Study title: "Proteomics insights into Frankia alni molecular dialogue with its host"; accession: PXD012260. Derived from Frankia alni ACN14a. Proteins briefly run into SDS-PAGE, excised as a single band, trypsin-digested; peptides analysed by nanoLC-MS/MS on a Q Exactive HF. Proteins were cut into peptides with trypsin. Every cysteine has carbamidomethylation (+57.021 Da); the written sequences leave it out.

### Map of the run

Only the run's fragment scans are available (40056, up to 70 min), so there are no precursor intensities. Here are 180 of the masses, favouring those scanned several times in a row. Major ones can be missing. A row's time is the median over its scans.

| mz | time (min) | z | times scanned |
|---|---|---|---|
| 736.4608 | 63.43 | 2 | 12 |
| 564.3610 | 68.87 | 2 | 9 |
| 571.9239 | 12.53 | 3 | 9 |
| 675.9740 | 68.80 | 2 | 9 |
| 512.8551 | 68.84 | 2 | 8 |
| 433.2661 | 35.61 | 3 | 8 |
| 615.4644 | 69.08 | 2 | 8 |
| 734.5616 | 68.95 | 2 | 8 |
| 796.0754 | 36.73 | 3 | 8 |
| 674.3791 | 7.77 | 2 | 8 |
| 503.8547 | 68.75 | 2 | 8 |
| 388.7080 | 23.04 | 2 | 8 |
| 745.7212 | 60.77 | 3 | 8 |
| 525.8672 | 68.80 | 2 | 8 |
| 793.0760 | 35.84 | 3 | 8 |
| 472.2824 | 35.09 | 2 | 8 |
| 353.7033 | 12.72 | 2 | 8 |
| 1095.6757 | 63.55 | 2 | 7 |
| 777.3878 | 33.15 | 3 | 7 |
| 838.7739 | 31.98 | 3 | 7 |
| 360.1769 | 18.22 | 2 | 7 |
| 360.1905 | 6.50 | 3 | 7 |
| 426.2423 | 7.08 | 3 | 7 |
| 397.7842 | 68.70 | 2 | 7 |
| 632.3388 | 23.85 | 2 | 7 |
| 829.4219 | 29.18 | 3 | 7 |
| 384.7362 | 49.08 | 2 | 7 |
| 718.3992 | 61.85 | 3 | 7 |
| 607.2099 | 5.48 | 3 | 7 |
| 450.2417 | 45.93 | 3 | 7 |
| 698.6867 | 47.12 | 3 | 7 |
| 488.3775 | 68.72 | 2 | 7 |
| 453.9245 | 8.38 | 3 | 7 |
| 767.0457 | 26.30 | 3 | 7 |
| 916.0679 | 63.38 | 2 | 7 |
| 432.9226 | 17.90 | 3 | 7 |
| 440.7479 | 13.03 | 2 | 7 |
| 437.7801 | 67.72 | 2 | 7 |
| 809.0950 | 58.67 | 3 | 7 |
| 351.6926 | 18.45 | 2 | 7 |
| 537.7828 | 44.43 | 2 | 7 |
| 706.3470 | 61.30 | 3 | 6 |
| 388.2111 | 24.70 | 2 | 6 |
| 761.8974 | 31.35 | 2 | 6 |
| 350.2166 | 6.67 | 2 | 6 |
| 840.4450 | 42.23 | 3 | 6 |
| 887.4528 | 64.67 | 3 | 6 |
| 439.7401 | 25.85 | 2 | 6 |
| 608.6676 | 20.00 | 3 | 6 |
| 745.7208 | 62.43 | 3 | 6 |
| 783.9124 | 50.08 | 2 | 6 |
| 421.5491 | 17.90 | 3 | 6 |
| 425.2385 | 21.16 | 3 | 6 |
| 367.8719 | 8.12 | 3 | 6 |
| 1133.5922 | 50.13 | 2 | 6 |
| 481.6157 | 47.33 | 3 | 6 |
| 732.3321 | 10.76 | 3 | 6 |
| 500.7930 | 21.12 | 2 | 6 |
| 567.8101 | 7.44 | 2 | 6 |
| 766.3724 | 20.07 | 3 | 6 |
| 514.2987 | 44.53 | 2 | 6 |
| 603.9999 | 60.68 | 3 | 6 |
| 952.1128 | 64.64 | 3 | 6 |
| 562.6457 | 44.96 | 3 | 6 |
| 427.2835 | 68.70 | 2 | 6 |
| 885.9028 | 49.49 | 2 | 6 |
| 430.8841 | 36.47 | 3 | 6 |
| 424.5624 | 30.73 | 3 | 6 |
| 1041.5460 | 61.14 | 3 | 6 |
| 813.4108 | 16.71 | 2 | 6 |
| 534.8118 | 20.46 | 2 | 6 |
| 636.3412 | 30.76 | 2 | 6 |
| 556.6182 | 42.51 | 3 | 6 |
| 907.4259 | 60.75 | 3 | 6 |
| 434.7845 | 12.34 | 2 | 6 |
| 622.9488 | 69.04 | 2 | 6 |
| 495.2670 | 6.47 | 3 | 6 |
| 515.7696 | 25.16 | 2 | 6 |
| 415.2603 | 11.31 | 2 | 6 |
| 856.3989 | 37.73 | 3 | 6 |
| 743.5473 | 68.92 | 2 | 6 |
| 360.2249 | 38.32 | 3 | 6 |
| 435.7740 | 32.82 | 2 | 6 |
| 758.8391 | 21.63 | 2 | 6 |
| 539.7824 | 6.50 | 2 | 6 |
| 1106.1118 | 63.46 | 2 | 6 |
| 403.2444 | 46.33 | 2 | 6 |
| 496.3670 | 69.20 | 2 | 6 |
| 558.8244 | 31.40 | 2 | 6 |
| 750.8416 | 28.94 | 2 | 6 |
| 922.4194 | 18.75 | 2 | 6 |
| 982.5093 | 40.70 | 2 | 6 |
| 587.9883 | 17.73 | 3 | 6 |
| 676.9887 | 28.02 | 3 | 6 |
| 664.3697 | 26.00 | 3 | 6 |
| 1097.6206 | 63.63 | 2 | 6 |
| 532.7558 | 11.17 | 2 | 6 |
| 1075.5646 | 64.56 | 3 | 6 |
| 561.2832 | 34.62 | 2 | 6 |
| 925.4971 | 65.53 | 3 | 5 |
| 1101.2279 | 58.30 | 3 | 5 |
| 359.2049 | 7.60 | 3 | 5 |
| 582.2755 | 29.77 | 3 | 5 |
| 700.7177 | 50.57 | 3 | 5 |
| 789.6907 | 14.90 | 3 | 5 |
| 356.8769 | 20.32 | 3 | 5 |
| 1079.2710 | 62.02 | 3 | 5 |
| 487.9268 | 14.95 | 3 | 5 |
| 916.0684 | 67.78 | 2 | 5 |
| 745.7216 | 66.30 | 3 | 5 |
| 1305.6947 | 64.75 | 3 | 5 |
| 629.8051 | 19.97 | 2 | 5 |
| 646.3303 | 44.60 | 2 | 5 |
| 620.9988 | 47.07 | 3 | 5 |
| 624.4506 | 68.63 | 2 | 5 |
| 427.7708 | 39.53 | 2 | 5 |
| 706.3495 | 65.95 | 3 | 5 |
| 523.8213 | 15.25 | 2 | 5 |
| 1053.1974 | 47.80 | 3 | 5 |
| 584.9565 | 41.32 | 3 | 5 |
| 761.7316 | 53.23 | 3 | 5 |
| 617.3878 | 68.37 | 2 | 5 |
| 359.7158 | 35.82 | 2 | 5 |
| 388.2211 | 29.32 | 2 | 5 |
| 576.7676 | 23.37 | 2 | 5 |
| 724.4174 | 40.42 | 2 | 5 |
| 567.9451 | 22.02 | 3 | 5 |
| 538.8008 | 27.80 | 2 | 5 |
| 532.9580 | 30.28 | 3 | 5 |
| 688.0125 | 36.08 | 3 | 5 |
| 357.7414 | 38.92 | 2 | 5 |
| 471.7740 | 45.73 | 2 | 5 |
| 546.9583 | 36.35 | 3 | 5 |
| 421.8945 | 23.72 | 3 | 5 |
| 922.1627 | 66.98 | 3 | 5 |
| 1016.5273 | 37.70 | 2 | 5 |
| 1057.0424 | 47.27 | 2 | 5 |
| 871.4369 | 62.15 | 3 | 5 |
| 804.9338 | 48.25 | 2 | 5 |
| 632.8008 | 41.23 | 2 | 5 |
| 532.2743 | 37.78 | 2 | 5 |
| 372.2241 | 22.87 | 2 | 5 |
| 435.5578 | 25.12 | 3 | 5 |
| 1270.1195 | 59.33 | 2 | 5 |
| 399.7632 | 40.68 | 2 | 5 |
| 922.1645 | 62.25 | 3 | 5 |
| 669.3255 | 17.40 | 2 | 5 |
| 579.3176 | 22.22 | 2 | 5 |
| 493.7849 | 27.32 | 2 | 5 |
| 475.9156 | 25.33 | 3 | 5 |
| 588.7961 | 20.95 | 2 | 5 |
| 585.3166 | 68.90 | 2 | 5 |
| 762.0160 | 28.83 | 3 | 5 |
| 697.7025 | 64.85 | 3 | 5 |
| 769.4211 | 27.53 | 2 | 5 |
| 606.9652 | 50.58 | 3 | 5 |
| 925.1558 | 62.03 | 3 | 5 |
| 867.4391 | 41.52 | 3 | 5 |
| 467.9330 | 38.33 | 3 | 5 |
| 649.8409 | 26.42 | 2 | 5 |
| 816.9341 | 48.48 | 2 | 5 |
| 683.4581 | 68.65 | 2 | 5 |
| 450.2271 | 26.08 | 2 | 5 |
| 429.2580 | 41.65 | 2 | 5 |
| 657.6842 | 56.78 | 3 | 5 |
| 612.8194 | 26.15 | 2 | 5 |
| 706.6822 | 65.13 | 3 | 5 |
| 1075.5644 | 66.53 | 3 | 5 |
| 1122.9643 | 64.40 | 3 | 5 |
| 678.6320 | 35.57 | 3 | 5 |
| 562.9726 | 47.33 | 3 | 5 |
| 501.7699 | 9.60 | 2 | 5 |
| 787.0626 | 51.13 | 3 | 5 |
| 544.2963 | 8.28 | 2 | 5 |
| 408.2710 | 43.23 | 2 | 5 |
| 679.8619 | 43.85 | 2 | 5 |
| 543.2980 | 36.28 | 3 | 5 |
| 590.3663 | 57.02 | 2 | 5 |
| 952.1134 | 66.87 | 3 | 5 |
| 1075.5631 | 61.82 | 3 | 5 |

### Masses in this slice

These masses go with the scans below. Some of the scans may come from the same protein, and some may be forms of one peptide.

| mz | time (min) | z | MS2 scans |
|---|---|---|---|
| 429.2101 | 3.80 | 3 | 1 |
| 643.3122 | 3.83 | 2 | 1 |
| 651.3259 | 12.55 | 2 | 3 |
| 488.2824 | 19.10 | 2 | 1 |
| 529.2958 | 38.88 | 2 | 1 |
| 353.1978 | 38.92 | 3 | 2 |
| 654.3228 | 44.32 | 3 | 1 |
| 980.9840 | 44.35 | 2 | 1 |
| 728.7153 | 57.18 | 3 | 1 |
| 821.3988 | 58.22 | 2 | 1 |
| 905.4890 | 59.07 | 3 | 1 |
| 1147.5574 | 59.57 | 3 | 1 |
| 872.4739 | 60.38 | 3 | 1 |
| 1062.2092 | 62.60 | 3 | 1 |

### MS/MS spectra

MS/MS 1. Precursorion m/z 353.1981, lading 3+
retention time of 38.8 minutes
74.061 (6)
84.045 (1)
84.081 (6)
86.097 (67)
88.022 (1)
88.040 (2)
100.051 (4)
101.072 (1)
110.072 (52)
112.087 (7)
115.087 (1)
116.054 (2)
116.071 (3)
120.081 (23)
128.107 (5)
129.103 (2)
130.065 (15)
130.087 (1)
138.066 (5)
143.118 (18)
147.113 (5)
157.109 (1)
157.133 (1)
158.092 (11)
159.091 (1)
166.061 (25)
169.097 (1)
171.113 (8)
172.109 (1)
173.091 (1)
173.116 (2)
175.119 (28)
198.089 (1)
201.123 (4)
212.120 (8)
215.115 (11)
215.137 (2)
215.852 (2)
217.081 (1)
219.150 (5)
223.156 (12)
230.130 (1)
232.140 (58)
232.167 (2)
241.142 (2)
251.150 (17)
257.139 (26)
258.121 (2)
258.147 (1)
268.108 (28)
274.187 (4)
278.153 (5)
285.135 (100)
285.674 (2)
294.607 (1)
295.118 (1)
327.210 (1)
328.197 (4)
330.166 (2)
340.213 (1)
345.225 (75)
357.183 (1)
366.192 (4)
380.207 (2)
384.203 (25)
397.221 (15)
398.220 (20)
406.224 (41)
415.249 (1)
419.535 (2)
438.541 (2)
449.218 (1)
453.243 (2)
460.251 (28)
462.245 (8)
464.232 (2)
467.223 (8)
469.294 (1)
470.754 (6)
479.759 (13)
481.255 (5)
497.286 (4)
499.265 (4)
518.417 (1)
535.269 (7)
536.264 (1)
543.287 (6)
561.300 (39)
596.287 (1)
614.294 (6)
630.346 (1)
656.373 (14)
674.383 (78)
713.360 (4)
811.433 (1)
Sequence: VFHLTDLGR
Confidence in the match: 0.99
Lower-ranked matches: none
From: PadR-like family Transcriptional regulator (FRAAL1119, Q0RRN4)
Identified fragments: T immonium = 74.061, L/I immonium = 86.097, D immonium = 88.040, H immonium = 110.072, R-NH3 immonium = 112.087, F immonium = 120.081, int(LG-CO) = 143.118, y1-H2O = 157.109, y1-NH3 = 158.092, int(LG) = 171.113, y3++ = 173.116, y1 = 175.119, y2-NH3 = 215.115, int(LT) = 215.137, int(TD) = 217.081, a2 = 219.150, int(HL-CO) = 223.156, y2 = 232.140, int(HL) = 251.150, int(FH-CO) = 257.139, int(FH) = 285.135, y3-NH3 = 328.197, int(LTD) = 330.166, y3 = 345.225, b6++ = 357.183, b3-H2O = 366.192, b3 = 384.203, y7-H2O++ = 397.221, int(FHL) = 398.220, y7++ = 406.224, y4 = 460.251, int(HLTD) = 467.223, a4 = 469.294, y8-H2O++ = 470.754, y8++ = 479.759, b4 = 497.286, int(FHLT) = 499.265, y5-H2O = 543.287, y5 = 561.300, y6-H2O = 656.373, y6 = 674.383, b6 = 713.360

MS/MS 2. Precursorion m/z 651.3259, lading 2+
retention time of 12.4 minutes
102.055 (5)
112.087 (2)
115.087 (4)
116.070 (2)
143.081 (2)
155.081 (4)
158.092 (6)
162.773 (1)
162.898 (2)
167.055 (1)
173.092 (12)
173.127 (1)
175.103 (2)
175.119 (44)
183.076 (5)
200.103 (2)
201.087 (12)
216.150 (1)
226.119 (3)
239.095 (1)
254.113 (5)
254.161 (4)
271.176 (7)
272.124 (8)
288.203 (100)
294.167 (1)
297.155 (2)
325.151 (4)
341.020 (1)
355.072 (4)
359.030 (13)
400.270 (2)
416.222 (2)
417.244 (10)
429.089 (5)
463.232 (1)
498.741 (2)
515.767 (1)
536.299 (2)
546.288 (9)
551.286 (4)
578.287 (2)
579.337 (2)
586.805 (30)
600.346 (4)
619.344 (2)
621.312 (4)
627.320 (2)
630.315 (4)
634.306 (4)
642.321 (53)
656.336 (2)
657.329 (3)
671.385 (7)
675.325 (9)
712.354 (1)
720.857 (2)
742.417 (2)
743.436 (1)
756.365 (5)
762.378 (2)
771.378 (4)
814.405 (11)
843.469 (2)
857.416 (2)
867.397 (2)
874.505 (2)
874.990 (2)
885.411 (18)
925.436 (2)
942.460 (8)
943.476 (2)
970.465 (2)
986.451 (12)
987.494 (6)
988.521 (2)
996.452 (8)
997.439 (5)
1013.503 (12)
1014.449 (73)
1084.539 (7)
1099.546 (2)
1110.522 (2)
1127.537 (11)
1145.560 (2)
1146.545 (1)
Sequence: EAAAQREEEIR
Confidence in the match: 0.99
Lower-ranked matches: none
From: Secreted protein (FRAAL5253, Q0RF64)
Identified fragments: a1 = 102.055, R-NH3 immonium = 112.087, int(AA-CO) = 115.087, int(AA) = 143.081, y1-NH3 = 158.092, a2 = 173.092, y1 = 175.119, b2-H2O = 183.076, int(AQ) = 200.103, b2 = 201.087, b3-H2O = 254.113, y2-NH3 = 271.176, b3 = 272.124, y2 = 288.203, b4-H2O = 325.151, y6++ = 416.222, y3 = 417.244, y8++ = 515.767, y4 = 546.288, y9++ = 551.286, y10-NH3++ = 578.287, y10++ = 586.805, b6 = 627.320, p-H2O++ = 642.321, y5 = 675.325, b7 = 756.365, y6-NH3 = 814.405, a8 = 857.416, b8-H2O = 867.397, b8 = 885.411, y7-NH3 = 942.460, a9 = 986.451, y8-NH3 = 1013.503, b9 = 1014.449, y9-NH3 = 1084.539, b10 = 1127.537

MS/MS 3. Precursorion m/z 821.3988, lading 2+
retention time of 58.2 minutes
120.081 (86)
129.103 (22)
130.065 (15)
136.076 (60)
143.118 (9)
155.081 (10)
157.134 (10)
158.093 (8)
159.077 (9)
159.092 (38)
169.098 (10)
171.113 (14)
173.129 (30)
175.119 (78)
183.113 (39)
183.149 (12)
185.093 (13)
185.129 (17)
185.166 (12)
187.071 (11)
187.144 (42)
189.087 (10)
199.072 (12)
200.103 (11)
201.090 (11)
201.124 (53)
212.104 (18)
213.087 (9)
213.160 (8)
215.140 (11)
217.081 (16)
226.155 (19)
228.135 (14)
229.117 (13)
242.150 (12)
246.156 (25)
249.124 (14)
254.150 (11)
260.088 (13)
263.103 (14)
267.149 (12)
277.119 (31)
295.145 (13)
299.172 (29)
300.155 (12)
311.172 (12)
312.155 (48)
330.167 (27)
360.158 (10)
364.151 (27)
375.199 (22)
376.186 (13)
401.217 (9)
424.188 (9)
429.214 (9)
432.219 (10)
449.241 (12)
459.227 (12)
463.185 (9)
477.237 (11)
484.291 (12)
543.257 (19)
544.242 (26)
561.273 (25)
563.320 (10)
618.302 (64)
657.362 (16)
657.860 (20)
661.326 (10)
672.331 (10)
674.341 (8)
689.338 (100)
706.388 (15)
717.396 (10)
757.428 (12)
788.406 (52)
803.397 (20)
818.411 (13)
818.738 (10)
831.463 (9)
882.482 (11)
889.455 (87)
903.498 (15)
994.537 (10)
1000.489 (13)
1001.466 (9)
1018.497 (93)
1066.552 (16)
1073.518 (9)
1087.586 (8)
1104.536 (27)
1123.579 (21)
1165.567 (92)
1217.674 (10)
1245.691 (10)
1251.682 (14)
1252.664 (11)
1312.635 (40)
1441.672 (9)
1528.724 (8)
Sequence: LSEFFETVAGWAER
Confidence in the match: 0.99
Lower-ranked matches: none
From: PadR-like family Transcriptional regulator (FRAAL1119, Q0RRN4)
Identified fragments: F immonium = 120.081, int(VA-CO) = 143.118, y1-NH3 = 158.093, W immonium = 159.092, int(VA) = 171.113, a2 = 173.129, y1 = 175.119, b2-H2O = 183.113, int(SE-CO) = 189.087, int(SE-H2O) = 199.072, b2 = 201.124, int(SE) = 217.081, int(VAG) = 228.135, int(EF-CO) = 249.124, int(FF-CO) = 267.149, int(EF) = 277.119, int(FF) = 295.145, b3-H2O = 312.155, b3 = 330.167, int(SEF) = 364.151, y3 = 375.199, int(EFF) = 424.188, a4 = 449.241, b4-H2O = 459.227, b4 = 477.237, y5 = 618.302, y6 = 689.338, y7 = 788.406, y8 = 889.455, y9-H2O = 1000.489, y9-NH3 = 1001.466, y9 = 1018.497, y10 = 1165.567, y11 = 1312.635, y12 = 1441.672, y13 = 1528.724

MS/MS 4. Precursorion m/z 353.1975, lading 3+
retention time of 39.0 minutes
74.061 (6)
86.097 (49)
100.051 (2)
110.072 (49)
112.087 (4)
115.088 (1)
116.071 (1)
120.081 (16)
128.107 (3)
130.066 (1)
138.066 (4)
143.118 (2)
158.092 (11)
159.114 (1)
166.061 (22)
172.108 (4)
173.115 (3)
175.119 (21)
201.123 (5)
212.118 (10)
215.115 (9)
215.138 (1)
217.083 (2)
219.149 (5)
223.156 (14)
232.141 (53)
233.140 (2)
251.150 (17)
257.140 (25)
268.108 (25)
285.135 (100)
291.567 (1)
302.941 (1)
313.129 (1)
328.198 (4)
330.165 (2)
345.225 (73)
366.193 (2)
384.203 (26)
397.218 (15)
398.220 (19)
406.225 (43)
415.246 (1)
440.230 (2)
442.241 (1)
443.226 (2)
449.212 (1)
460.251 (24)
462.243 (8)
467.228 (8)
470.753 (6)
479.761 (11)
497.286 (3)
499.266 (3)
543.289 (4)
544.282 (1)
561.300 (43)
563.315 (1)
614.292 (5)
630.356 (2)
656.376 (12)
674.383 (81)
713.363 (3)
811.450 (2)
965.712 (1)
Same precursor as scan 1 and at about the same time. Shared peaks include that scan's y2, y3, y3++, y4, y5, y6, y7++ and y8++.
Sequence: VFHLTDLGR
Confidence in the match: 0.99
Lower-ranked matches: none
From: PadR-like family Transcriptional regulator (FRAAL1119, Q0RRN4)
Identified fragments: T immonium = 74.061, L/I immonium = 86.097, H immonium = 110.072, R-NH3 immonium = 112.087, F immonium = 120.081, y1-NH3 = 158.092, y3++ = 173.115, y1 = 175.119, y2-NH3 = 215.115, int(LT) = 215.138, int(TD) = 217.083, a2 = 219.149, int(HL-CO) = 223.156, y2 = 232.141, int(HL) = 251.150, int(FH-CO) = 257.140, int(FH) = 285.135, y3-NH3 = 328.198, int(LTD) = 330.165, y3 = 345.225, b3-H2O = 366.193, b3 = 384.203, y7-H2O++ = 397.218, int(FHL) = 398.220, y7++ = 406.225, b8++ = 442.241, y4-NH3 = 443.226, y4 = 460.251, int(HLTD) = 467.228, y8-H2O++ = 470.753, y8++ = 479.761, b4 = 497.286, int(FHLT) = 499.266, y5-H2O = 543.289, y5 = 561.300, y6-H2O = 656.376, y6 = 674.383, b6 = 713.363, y7 = 811.450

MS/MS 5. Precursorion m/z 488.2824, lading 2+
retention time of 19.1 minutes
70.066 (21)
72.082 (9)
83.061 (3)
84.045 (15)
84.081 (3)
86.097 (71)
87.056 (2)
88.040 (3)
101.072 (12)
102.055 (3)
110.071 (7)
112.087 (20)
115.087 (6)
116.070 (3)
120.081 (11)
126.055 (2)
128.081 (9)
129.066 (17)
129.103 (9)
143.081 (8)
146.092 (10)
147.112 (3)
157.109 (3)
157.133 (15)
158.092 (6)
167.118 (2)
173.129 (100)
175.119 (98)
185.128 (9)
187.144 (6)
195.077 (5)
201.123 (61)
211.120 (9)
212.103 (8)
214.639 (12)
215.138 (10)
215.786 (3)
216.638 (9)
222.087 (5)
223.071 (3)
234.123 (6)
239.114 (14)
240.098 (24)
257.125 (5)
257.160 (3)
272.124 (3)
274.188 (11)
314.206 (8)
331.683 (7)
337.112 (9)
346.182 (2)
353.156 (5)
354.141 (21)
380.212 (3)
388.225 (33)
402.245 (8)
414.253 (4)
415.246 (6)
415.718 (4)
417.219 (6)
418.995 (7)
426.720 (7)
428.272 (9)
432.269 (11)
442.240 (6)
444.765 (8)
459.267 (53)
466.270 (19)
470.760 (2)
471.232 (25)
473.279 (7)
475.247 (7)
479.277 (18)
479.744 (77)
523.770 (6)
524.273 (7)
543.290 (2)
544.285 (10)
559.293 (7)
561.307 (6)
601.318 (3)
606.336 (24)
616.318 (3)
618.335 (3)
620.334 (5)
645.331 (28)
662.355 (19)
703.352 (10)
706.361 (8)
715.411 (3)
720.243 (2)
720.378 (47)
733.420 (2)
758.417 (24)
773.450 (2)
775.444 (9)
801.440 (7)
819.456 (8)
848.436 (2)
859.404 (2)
Sequence: SLLTETRR
Confidence in the match: 0.99
Lower-ranked matches: none
From: PadR-like family Transcriptional regulator (FRAAL1119, Q0RRN4)
Identified fragments: E-H2O immonium = 84.045, L/I immonium = 86.097, E immonium = 102.055, R-NH3 immonium = 112.087, y1-H2O = 157.109, y1-NH3 = 158.092, a2 = 173.129, y1 = 175.119, int(LT-CO) = 187.144, b2 = 201.123, int(LT) = 215.138, b3 = 314.206, y5++ = 331.683, y6++ = 388.225, y3-H2O = 414.253, y3-NH3 = 415.246, y3 = 432.269, y7++ = 444.765, p-H2O++ = 479.277, y4-NH3 = 544.285, y4 = 561.307, y5-NH3 = 645.331, y5 = 662.355, y6-NH3 = 758.417, a7 = 773.450, y6 = 775.444, b7 = 801.440
Probably co-isolated: QQNFGQVR (2+), giving b2 = 257.125, y2 = 274.188, y3 = 402.245, y4 = 459.267, y5 = 606.336, y6 = 720.378, y7 = 848.436

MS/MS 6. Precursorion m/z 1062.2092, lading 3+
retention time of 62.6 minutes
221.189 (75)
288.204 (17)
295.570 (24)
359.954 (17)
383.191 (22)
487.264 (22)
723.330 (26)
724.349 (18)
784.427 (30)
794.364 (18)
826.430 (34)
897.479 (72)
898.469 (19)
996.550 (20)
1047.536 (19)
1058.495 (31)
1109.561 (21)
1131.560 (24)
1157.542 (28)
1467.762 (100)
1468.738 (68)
Sequence: unassigned

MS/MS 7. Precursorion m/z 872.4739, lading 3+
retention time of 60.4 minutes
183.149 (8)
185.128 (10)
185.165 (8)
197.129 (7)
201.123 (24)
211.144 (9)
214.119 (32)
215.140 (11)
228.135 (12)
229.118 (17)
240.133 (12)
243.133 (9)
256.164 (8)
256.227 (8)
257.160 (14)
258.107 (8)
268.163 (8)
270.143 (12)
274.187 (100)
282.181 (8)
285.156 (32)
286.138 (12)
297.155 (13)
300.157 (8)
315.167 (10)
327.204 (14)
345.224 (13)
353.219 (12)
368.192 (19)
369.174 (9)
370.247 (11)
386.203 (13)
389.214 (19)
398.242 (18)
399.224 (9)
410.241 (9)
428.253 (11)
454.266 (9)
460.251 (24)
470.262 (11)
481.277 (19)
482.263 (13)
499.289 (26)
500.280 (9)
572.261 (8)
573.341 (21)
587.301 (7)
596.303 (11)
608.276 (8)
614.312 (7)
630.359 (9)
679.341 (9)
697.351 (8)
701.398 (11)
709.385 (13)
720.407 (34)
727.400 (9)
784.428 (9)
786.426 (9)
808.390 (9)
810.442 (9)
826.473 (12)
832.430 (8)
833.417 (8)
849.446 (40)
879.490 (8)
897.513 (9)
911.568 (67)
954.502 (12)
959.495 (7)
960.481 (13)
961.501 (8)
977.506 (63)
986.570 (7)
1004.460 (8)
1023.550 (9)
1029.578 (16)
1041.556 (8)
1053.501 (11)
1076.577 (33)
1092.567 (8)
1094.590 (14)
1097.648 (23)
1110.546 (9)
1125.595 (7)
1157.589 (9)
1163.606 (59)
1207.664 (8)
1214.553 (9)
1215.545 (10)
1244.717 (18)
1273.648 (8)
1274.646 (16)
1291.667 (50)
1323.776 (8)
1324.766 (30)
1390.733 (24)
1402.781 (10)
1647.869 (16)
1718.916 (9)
Sequence: AAAALTPTSLAGSLVQSVQEFLADVR
Confidence in the match: 0.99
Lower-ranked matches: none
From: Secreted protein (FRAAL5253, Q0RF64)
Identified fragments: int(AL) = 185.128, int(LT-H2O) = 197.129, int(SL) = 201.123, b3 = 214.119, int(LT) = 215.140, int(VQ) = 228.135, int(AAL) = 256.164, y2-NH3 = 257.160, int(QE) = 258.107, y2 = 274.187, b4 = 285.156, int(PTS) = 286.138, int(VQS-H2O) = 297.155, int(TPT) = 300.157, int(VQS) = 315.167, int(AAAL) = 327.204, a5 = 370.247, y3 = 389.214, b5 = 398.242, int(PTSL) = 399.224, int(SLVQ) = 428.253, y4 = 460.251, int(PTSLA) = 470.262, b6-H2O = 481.277, b6 = 499.289, y5 = 573.341, y6 = 720.407, b9 = 784.428, y7-NH3 = 832.430, y7 = 849.446, b10-H2O = 879.490, b10 = 897.513, y8-H2O = 959.495, y8-NH3 = 960.481, y8 = 977.506, y9 = 1076.577, b13-H2O = 1094.590, y10 = 1163.606, b14-H2O = 1207.664, y11-H2O = 1273.648, y11-NH3 = 1274.646, y11 = 1291.667, b15 = 1324.766, y12 = 1390.733, y15 = 1647.869, y16 = 1718.916

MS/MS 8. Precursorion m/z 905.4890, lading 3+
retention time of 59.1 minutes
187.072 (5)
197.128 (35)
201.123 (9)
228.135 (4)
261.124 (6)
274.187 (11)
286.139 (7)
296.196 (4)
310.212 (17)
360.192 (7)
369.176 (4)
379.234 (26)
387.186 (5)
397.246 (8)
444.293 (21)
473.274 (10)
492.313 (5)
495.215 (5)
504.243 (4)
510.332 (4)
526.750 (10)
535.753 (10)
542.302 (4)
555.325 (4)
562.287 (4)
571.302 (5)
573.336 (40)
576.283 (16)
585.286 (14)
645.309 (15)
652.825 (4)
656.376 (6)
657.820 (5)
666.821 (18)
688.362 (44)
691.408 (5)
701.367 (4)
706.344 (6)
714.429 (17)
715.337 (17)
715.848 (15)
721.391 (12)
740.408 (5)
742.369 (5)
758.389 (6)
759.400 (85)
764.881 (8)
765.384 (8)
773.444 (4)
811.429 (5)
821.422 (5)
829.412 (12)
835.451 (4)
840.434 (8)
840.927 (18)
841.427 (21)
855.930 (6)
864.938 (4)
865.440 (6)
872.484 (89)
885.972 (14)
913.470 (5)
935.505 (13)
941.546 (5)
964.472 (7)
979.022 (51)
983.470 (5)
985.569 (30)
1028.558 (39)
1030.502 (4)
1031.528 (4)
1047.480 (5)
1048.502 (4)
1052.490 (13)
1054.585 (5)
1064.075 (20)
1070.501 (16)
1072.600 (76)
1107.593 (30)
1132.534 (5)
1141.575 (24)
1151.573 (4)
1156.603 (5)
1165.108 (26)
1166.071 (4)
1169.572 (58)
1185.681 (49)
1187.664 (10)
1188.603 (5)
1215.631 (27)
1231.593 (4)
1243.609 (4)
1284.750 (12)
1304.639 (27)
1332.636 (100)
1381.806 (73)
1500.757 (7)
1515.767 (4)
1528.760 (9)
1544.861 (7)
Sequence: SGGTWRPSPGSVYPVLSLLADEGLVR at M+1
Confidence in the match: 0.99
Lower-ranked matches: none
From: PadR-like family Transcriptional regulator (FRAAL1119, Q0RRN4)
Identified fragments: int(AD) = 187.072, int(PV) = 197.128, int(LS) = 201.123, int(YP) = 261.124, y2 = 274.187, int(PVL) = 310.212, int(VYP) = 360.192, int(PVLS) = 397.246, y4 = 444.293, int(YPVL) = 473.274, int(PGSVY) = 504.243, int(PVLSL) = 510.332, b11-H2O++ = 526.750, b11++ = 535.753, y5-H2O = 555.325, y5 = 573.336, b12-H2O++ = 576.283, b12++ = 585.286, b6 = 645.309, b13-H2O++ = 657.820, b13++ = 666.821, y6 = 688.362, y13++ = 691.408, b14-H2O++ = 706.344, b7 = 742.369, y7 = 759.400, b15++ = 764.881, b15++ isotope = 765.384, b16++ = 821.422, b17-H2O++ = 855.930, b17++ = 864.938, b17++ isotope = 865.440, y8 = 872.484, b10 = 983.470, y9 = 985.569, b11-H2O = 1052.490, y10-H2O = 1054.585, b11 = 1070.501, y10 = 1072.600, a12 = 1141.575, b12 = 1169.572, y11 = 1185.681, y12 = 1284.750, a13 = 1304.639, b13 = 1332.636, y13 = 1381.806, a15 = 1500.757, b15 = 1528.760, y14 = 1544.861

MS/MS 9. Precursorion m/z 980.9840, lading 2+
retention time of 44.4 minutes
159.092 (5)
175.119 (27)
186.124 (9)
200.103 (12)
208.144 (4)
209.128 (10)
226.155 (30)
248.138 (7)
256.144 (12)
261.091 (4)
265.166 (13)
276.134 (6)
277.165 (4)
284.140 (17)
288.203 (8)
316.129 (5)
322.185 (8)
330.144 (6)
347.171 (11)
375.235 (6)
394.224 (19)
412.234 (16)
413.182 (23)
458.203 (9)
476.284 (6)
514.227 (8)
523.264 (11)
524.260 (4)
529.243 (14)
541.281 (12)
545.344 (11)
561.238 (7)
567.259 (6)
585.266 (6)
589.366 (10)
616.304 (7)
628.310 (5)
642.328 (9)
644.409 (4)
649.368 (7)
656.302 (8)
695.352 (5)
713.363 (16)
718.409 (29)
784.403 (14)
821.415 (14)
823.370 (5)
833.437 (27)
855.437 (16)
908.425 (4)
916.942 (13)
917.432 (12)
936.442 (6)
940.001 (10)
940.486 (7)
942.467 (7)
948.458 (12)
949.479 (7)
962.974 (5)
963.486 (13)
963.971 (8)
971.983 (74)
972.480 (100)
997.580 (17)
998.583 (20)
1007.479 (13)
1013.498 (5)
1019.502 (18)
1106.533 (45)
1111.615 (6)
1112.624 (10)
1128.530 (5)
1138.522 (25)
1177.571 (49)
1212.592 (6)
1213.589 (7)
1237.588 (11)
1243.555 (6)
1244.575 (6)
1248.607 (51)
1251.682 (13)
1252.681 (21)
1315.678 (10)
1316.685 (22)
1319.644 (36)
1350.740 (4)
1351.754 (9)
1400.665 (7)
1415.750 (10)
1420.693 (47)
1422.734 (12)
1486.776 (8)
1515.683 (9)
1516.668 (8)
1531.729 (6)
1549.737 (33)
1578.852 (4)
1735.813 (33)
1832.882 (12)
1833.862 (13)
Sequence: KPWETAAASADDELTSLR
Confidence in the match: 0.99
Lower-ranked matches: none
From: PadR-like family Transcriptional regulator (FRAAL1119, Q0RRN4)
Identified fragments: W immonium = 159.092, y1 = 175.119, b2-H2O = 208.144, b2-NH3 = 209.128, b2 = 226.155, int(PW-CO) = 256.144, int(PW) = 284.140, y2 = 288.203, int(WE) = 316.129, y3 = 375.235, b3-H2O = 394.224, b3 = 412.234, int(PWE) = 413.182, y4 = 476.284, int(PWET) = 514.227, b4-H2O = 523.264, b4 = 541.281, int(PWETA) = 585.266, y5 = 589.366, b5 = 642.328, int(PWETAA) = 656.302, b6-H2O = 695.352, b6 = 713.363, y6 = 718.409, b7 = 784.403, y7 = 833.437, b8 = 855.437, y17-NH3++ = 908.425, y17++ = 916.942, b9 = 942.467, y8 = 948.458, p-H2O++ = 971.983, p-NH3++ = 972.480, b10 = 1013.498, y9 = 1019.502, y10 = 1106.533, b11 = 1128.530, y11 = 1177.571, b12 = 1243.555, y12 = 1248.607, y13 = 1319.644, y14 = 1420.693, y15-H2O = 1531.729, y15 = 1549.737, y16 = 1735.813, y17 = 1832.882

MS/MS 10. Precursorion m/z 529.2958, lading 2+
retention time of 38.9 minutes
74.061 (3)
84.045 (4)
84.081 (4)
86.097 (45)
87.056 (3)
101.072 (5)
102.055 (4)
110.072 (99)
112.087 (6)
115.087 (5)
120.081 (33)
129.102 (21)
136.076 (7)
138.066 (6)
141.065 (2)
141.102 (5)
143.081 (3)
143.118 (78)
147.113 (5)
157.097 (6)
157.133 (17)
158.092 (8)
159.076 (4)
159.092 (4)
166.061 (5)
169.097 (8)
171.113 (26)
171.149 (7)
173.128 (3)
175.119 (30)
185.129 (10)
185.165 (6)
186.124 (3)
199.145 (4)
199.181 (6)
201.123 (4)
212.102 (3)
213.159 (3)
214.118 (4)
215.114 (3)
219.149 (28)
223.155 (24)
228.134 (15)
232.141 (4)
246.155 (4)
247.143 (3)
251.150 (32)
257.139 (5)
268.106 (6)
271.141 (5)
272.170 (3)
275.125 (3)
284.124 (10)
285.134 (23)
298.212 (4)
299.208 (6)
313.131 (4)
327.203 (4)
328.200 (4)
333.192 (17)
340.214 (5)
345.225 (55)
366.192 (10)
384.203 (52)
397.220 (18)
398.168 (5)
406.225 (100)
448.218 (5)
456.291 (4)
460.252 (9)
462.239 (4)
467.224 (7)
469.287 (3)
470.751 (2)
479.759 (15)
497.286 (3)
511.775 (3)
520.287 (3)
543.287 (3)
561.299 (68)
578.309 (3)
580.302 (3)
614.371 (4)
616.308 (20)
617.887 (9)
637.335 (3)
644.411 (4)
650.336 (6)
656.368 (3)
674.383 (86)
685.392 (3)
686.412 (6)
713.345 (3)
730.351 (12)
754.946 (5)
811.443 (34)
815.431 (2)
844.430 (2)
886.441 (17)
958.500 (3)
The same neutral mass as scan 1, at another charge and at about the same time. Shared peaks include that scan's y1, y2, y3, y4, y5, y6, y7++ and y8++.
Sequence: VFHLTDLGR
Confidence in the match: 0.99
Lower-ranked matches: none
From: PadR-like family Transcriptional regulator (FRAAL1119, Q0RRN4)
Identified fragments: T immonium = 74.061, L/I immonium = 86.097, H immonium = 110.072, R-NH3 immonium = 112.087, F immonium = 120.081, y1-NH3 = 158.092, y1 = 175.119, y2-NH3 = 215.114, a2 = 219.149, int(HL-CO) = 223.155, y2 = 232.141, b2 = 247.143, int(HL) = 251.150, int(FH-CO) = 257.139, int(FH) = 285.134, y3-NH3 = 328.200, y3 = 345.225, b3-H2O = 366.192, b3 = 384.203, y7-H2O++ = 397.220, y7++ = 406.225, y4 = 460.252, int(HLTD) = 467.224, y8-H2O++ = 470.751, y8++ = 479.759, b4 = 497.286, p-H2O++ = 520.287, y5-H2O = 543.287, y5 = 561.299, y6-H2O = 656.368, y6 = 674.383, y7 = 811.443
Probably co-isolated: AVGVNPADWK (2+), giving y1 = 147.113, b2 = 171.113, b3 = 228.134, b4 = 327.203, y2 = 333.192, y3 = 448.218, y5 = 616.308, y6 = 730.351, y8 = 886.441

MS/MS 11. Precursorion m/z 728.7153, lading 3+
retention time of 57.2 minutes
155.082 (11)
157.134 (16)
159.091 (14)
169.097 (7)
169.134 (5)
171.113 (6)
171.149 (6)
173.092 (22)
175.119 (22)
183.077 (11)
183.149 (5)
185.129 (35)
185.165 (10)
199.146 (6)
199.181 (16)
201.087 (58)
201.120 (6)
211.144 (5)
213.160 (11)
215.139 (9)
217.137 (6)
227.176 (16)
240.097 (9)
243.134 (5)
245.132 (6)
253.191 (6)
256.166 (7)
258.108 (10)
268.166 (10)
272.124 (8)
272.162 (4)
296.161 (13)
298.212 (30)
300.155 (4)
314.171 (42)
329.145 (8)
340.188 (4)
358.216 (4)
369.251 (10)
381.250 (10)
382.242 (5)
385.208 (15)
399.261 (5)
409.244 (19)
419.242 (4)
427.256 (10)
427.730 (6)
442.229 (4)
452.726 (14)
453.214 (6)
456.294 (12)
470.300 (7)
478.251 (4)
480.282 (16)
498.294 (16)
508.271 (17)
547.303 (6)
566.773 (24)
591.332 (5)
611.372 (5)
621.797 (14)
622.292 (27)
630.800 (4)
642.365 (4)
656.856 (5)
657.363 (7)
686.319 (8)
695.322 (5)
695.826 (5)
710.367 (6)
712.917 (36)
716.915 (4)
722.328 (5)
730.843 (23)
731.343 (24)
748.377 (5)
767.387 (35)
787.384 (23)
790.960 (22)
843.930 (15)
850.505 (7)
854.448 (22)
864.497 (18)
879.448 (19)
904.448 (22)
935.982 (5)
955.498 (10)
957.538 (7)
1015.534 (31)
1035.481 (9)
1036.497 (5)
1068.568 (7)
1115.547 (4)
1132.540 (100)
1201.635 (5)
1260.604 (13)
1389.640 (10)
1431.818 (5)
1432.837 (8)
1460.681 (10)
Sequence: EALLALLAEQPMHGYQMIR
Confidence in the match: 0.99
Lower-ranked matches: none
From: PadR-like family Transcriptional regulator (FRAAL1119, Q0RRN4)
Identified fragments: int(AL-CO) = 157.134, a2 = 173.092, y1 = 175.119, b2-H2O = 183.077, int(AL) = 185.129, int(LL-CO) = 199.181, b2 = 201.087, int(MI-CO) = 217.137, int(LL) = 227.176, int(EQ-H2O) = 240.097, int(MI) = 245.132, int(EQ) = 258.108, b3-H2O = 296.161, int(ALL) = 298.212, b3 = 314.171, int(AEQ) = 329.145, int(ALLA) = 369.251, a4 = 399.261, b4-H2O = 409.244, y3 = 419.242, b4 = 427.256, int(LAEQ) = 442.229, y7++ = 452.726, a5 = 470.300, b5-H2O = 480.282, b5 = 498.294, y4 = 547.303, y9++ = 566.773, b6 = 611.372, y10-NH3++ = 622.292, y10++ = 630.800, y11-H2O++ = 686.319, y11++ = 695.322, y11++ isotope = 695.826, y5 = 710.367, y12-NH3++ = 722.328, y12++ = 730.843, y12++ isotope = 731.343, y6 = 767.387, y13++ = 787.384, y14++ = 843.930, y15++ = 879.448, y7 = 904.448, y16++ = 935.982, y8 = 1035.481, y9 = 1132.540, y10 = 1260.604, y11 = 1389.640, y12 = 1460.681

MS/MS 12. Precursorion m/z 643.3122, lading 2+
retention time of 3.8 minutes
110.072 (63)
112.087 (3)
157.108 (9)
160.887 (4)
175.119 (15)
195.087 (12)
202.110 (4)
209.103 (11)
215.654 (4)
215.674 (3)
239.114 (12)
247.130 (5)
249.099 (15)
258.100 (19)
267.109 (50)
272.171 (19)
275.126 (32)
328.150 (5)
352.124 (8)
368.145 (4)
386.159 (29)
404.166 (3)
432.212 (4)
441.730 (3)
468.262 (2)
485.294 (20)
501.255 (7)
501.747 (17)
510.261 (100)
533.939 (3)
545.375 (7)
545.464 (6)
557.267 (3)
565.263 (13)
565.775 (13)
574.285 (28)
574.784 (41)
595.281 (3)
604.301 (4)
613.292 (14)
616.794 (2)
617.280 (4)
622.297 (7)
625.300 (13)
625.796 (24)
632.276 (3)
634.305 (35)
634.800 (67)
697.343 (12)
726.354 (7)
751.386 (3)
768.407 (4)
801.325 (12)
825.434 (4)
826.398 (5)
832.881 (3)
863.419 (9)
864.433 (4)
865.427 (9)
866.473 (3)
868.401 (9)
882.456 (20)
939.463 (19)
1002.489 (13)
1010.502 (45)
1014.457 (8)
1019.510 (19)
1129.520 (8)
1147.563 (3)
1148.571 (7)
Sequence: HEHGGPGEGRPR
Confidence in the match: 0.99
Lower-ranked matches: none
From: PadR-like family Transcriptional regulator (FRAAL1119, Q0RRN4)
Identified fragments: H immonium = 110.072, R-NH3 immonium = 112.087, y1-H2O = 157.108, y1 = 175.119, int(HG) = 195.087, a2 = 239.114, b2-H2O = 249.099, b2 = 267.109, y2 = 272.171, b3-H2O = 386.159, b3 = 404.166, y9++ = 441.730, y4-NH3 = 468.262, y4 = 485.294, y10-H2O++ = 501.255, y10-NH3++ = 501.747, y10++ = 510.261, y11-H2O++ = 565.775, y11++ = 574.784, p-H2O++ = 634.305, p-NH3++ = 634.800, y7-NH3 = 751.386, y7 = 768.407, b8 = 801.325, y8 = 825.434, y9-H2O = 864.433, y9-NH3 = 865.427, y9 = 882.456, y10-NH3 = 1002.489, b10 = 1014.457, y10 = 1019.510, y11 = 1148.571

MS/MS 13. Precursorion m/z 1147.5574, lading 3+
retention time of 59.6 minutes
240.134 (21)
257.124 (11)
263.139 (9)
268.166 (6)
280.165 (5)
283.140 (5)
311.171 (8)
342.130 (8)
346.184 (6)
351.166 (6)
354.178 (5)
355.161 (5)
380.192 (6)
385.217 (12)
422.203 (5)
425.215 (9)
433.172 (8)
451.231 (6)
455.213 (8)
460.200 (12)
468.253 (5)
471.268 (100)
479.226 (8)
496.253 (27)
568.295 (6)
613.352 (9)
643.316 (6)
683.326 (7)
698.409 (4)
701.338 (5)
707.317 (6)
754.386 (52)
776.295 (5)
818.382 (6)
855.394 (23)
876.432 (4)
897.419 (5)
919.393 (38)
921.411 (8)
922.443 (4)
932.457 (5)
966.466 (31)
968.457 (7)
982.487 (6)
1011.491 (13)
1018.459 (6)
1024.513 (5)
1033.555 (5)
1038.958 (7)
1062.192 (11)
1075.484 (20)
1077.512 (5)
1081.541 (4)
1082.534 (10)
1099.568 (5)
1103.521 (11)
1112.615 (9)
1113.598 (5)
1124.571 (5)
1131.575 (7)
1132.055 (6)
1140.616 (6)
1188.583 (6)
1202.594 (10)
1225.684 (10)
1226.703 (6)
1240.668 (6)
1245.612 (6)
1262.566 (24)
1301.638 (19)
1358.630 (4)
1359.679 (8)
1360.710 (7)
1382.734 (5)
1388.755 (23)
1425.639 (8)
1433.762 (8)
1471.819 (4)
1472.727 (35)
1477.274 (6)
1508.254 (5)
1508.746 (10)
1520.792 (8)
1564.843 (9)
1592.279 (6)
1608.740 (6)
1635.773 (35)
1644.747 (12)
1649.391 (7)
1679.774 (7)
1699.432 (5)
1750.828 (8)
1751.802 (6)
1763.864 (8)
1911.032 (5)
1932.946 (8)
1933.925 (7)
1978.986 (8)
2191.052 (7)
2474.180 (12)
Sequence: none found

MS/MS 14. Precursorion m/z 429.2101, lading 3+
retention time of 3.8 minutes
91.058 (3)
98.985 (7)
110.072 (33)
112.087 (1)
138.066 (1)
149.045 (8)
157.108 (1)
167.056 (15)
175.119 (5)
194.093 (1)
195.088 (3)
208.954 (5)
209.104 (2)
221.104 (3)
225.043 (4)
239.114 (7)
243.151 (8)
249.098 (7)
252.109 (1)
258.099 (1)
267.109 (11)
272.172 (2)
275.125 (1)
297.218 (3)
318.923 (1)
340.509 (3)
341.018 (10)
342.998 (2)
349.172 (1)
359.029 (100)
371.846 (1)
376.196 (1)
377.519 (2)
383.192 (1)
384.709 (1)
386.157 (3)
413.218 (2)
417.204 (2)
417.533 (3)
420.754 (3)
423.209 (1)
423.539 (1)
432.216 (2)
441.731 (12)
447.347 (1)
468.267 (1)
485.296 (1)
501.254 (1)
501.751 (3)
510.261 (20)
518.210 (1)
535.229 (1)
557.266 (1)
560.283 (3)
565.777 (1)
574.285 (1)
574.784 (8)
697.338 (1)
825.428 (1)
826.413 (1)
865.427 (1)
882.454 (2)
The same neutral mass as scan 12, in a different charge state and at about the same time. The peaks in common include that scan's y1, y2, y4, y8, y9, y9++, y10++ and y11++.
Sequence: HEHGGPGEGRPR
Confidence in the match: 0.99
Lower-ranked matches: none
From: PadR-like family Transcriptional regulator (FRAAL1119, Q0RRN4)
Identified fragments: H immonium = 110.072, R-NH3 immonium = 112.087, y1-H2O = 157.108, y1 = 175.119, int(HG) = 195.088, a2 = 239.114, y4++ = 243.151, b2-H2O = 249.098, int(HGG) = 252.109, b2 = 267.109, y2 = 272.172, y10+++ = 340.509, y7-NH3++ = 376.196, y7++ = 384.709, b3-H2O = 386.157, y8++ = 413.218, p-H2O+++ = 423.209, p-NH3+++ = 423.539, y9++ = 441.731, y4-NH3 = 468.267, y4 = 485.296, y10-H2O++ = 501.254, y10-NH3++ = 501.751, y10++ = 510.261, b5 = 518.210, y11-H2O++ = 565.777, y11++ = 574.784, y8 = 825.428, y9-NH3 = 865.427, y9 = 882.454

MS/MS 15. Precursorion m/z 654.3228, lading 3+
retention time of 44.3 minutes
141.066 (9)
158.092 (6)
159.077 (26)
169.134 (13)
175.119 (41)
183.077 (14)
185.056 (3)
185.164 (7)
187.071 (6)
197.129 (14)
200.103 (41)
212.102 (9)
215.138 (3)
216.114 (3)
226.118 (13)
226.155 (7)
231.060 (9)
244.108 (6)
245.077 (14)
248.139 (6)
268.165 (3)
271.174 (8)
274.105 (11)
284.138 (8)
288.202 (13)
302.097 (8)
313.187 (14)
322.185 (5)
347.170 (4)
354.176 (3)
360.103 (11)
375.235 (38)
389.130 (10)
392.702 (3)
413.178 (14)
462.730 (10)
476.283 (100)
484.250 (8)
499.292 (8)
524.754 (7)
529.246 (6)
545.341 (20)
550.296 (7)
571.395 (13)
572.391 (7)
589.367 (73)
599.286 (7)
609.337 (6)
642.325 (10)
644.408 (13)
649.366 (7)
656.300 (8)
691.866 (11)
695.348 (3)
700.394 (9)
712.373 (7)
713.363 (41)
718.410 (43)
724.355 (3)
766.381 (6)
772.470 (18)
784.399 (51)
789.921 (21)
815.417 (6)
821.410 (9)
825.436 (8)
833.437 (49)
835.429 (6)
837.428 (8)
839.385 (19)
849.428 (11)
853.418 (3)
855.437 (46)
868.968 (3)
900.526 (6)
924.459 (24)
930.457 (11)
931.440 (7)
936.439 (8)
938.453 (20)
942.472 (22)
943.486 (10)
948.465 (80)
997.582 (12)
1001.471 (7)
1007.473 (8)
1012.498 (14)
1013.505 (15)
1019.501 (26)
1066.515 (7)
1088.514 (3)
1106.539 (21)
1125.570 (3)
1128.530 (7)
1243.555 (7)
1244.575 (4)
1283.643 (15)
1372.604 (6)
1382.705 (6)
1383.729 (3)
Same neutral mass as scan 9, in a different charge state and at about the same time. The peaks in common include that scan's y3, y4, y5, y6, y7, y8, y9 and y10.
Sequence: KPWETAAASADDELTSLR
Confidence in the match: 0.99
Lower-ranked matches: none
From: PadR-like family Transcriptional regulator (FRAAL1119, Q0RRN4)
Identified fragments: int(AS-H2O) = 141.066, y1-NH3 = 158.092, int(AS) = 159.077, y1 = 175.119, int(AD) = 187.071, int(LT-H2O) = 197.129, int(LT) = 215.138, b2 = 226.155, int(DD) = 231.060, int(DE) = 245.077, y2-NH3 = 271.174, int(SAD) = 274.105, int(PW) = 284.138, y2 = 288.202, int(ADD) = 302.097, int(DDE) = 360.103, y3 = 375.235, int(SADD) = 389.130, b7++ = 392.702, b9-H2O++ = 462.730, y4 = 476.283, y5 = 589.367, b5 = 642.325, int(PWETAA) = 656.300, b6-H2O = 695.348, y6-H2O = 700.394, b6 = 713.363, y6 = 718.410, b7-H2O = 766.381, b7 = 784.399, y7 = 833.437, b8-H2O = 837.428, b8 = 855.437, b9-H2O = 924.459, y8-H2O = 930.457, y8-NH3 = 931.440, b9 = 942.472, y8 = 948.465, b10 = 1013.505, y9 = 1019.501, y10-H2O = 1088.514, y10 = 1106.539, b11 = 1128.530, b12 = 1243.555, b13 = 1372.604

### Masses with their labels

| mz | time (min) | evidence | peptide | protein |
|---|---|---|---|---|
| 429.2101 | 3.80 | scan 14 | HEHGGPGEGRPR | PadR-like family Transcriptional regulator (Q0RRN4) |
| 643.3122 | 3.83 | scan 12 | HEHGGPGEGRPR | PadR-like family Transcriptional regulator (Q0RRN4) |
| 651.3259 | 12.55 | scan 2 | EAAAQREEEIR | Secreted protein (Q0RF64) |
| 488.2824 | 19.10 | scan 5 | SLLTETRR | PadR-like family Transcriptional regulator (Q0RRN4) |
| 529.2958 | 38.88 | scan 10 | VFHLTDLGR | PadR-like family Transcriptional regulator (Q0RRN4) |
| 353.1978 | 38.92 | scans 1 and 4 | VFHLTDLGR | PadR-like family Transcriptional regulator (Q0RRN4) |
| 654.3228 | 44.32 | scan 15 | KPWETAAASADDELTSLR | PadR-like family Transcriptional regulator (Q0RRN4) |
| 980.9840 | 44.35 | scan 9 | KPWETAAASADDELTSLR | PadR-like family Transcriptional regulator (Q0RRN4) |
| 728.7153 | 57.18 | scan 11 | EALLALLAEQPMHGYQMIR | PadR-like family Transcriptional regulator (Q0RRN4) |
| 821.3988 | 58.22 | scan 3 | LSEFFETVAGWAER | PadR-like family Transcriptional regulator (Q0RRN4) |
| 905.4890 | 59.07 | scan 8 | SGGTWRPSPGSVYPVLSLLADEGLVR at M+1 | PadR-like family Transcriptional regulator (Q0RRN4) |
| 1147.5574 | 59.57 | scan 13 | no label | - |
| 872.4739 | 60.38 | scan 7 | AAAALTPTSLAGSLVQSVQEFLADVR | Secreted protein (Q0RF64) |
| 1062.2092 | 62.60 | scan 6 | no label | - |

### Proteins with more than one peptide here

- Scans 1, 3, 4, 5, 8, 9, 10, 11, 12, 14 and 15: 7 peptides of PadR-like family Transcriptional regulator (FRAAL1119, Q0RRN4). These scans cover residues 34-47, 76-87, 134-152, 158-183, 192-200, 211-228 and 255-262 of its 313 residues.
- Scans 2 and 7: 2 peptides of Secreted protein (FRAAL5253, Q0RF64). These scans cover residues 24-60 of its 128 residues.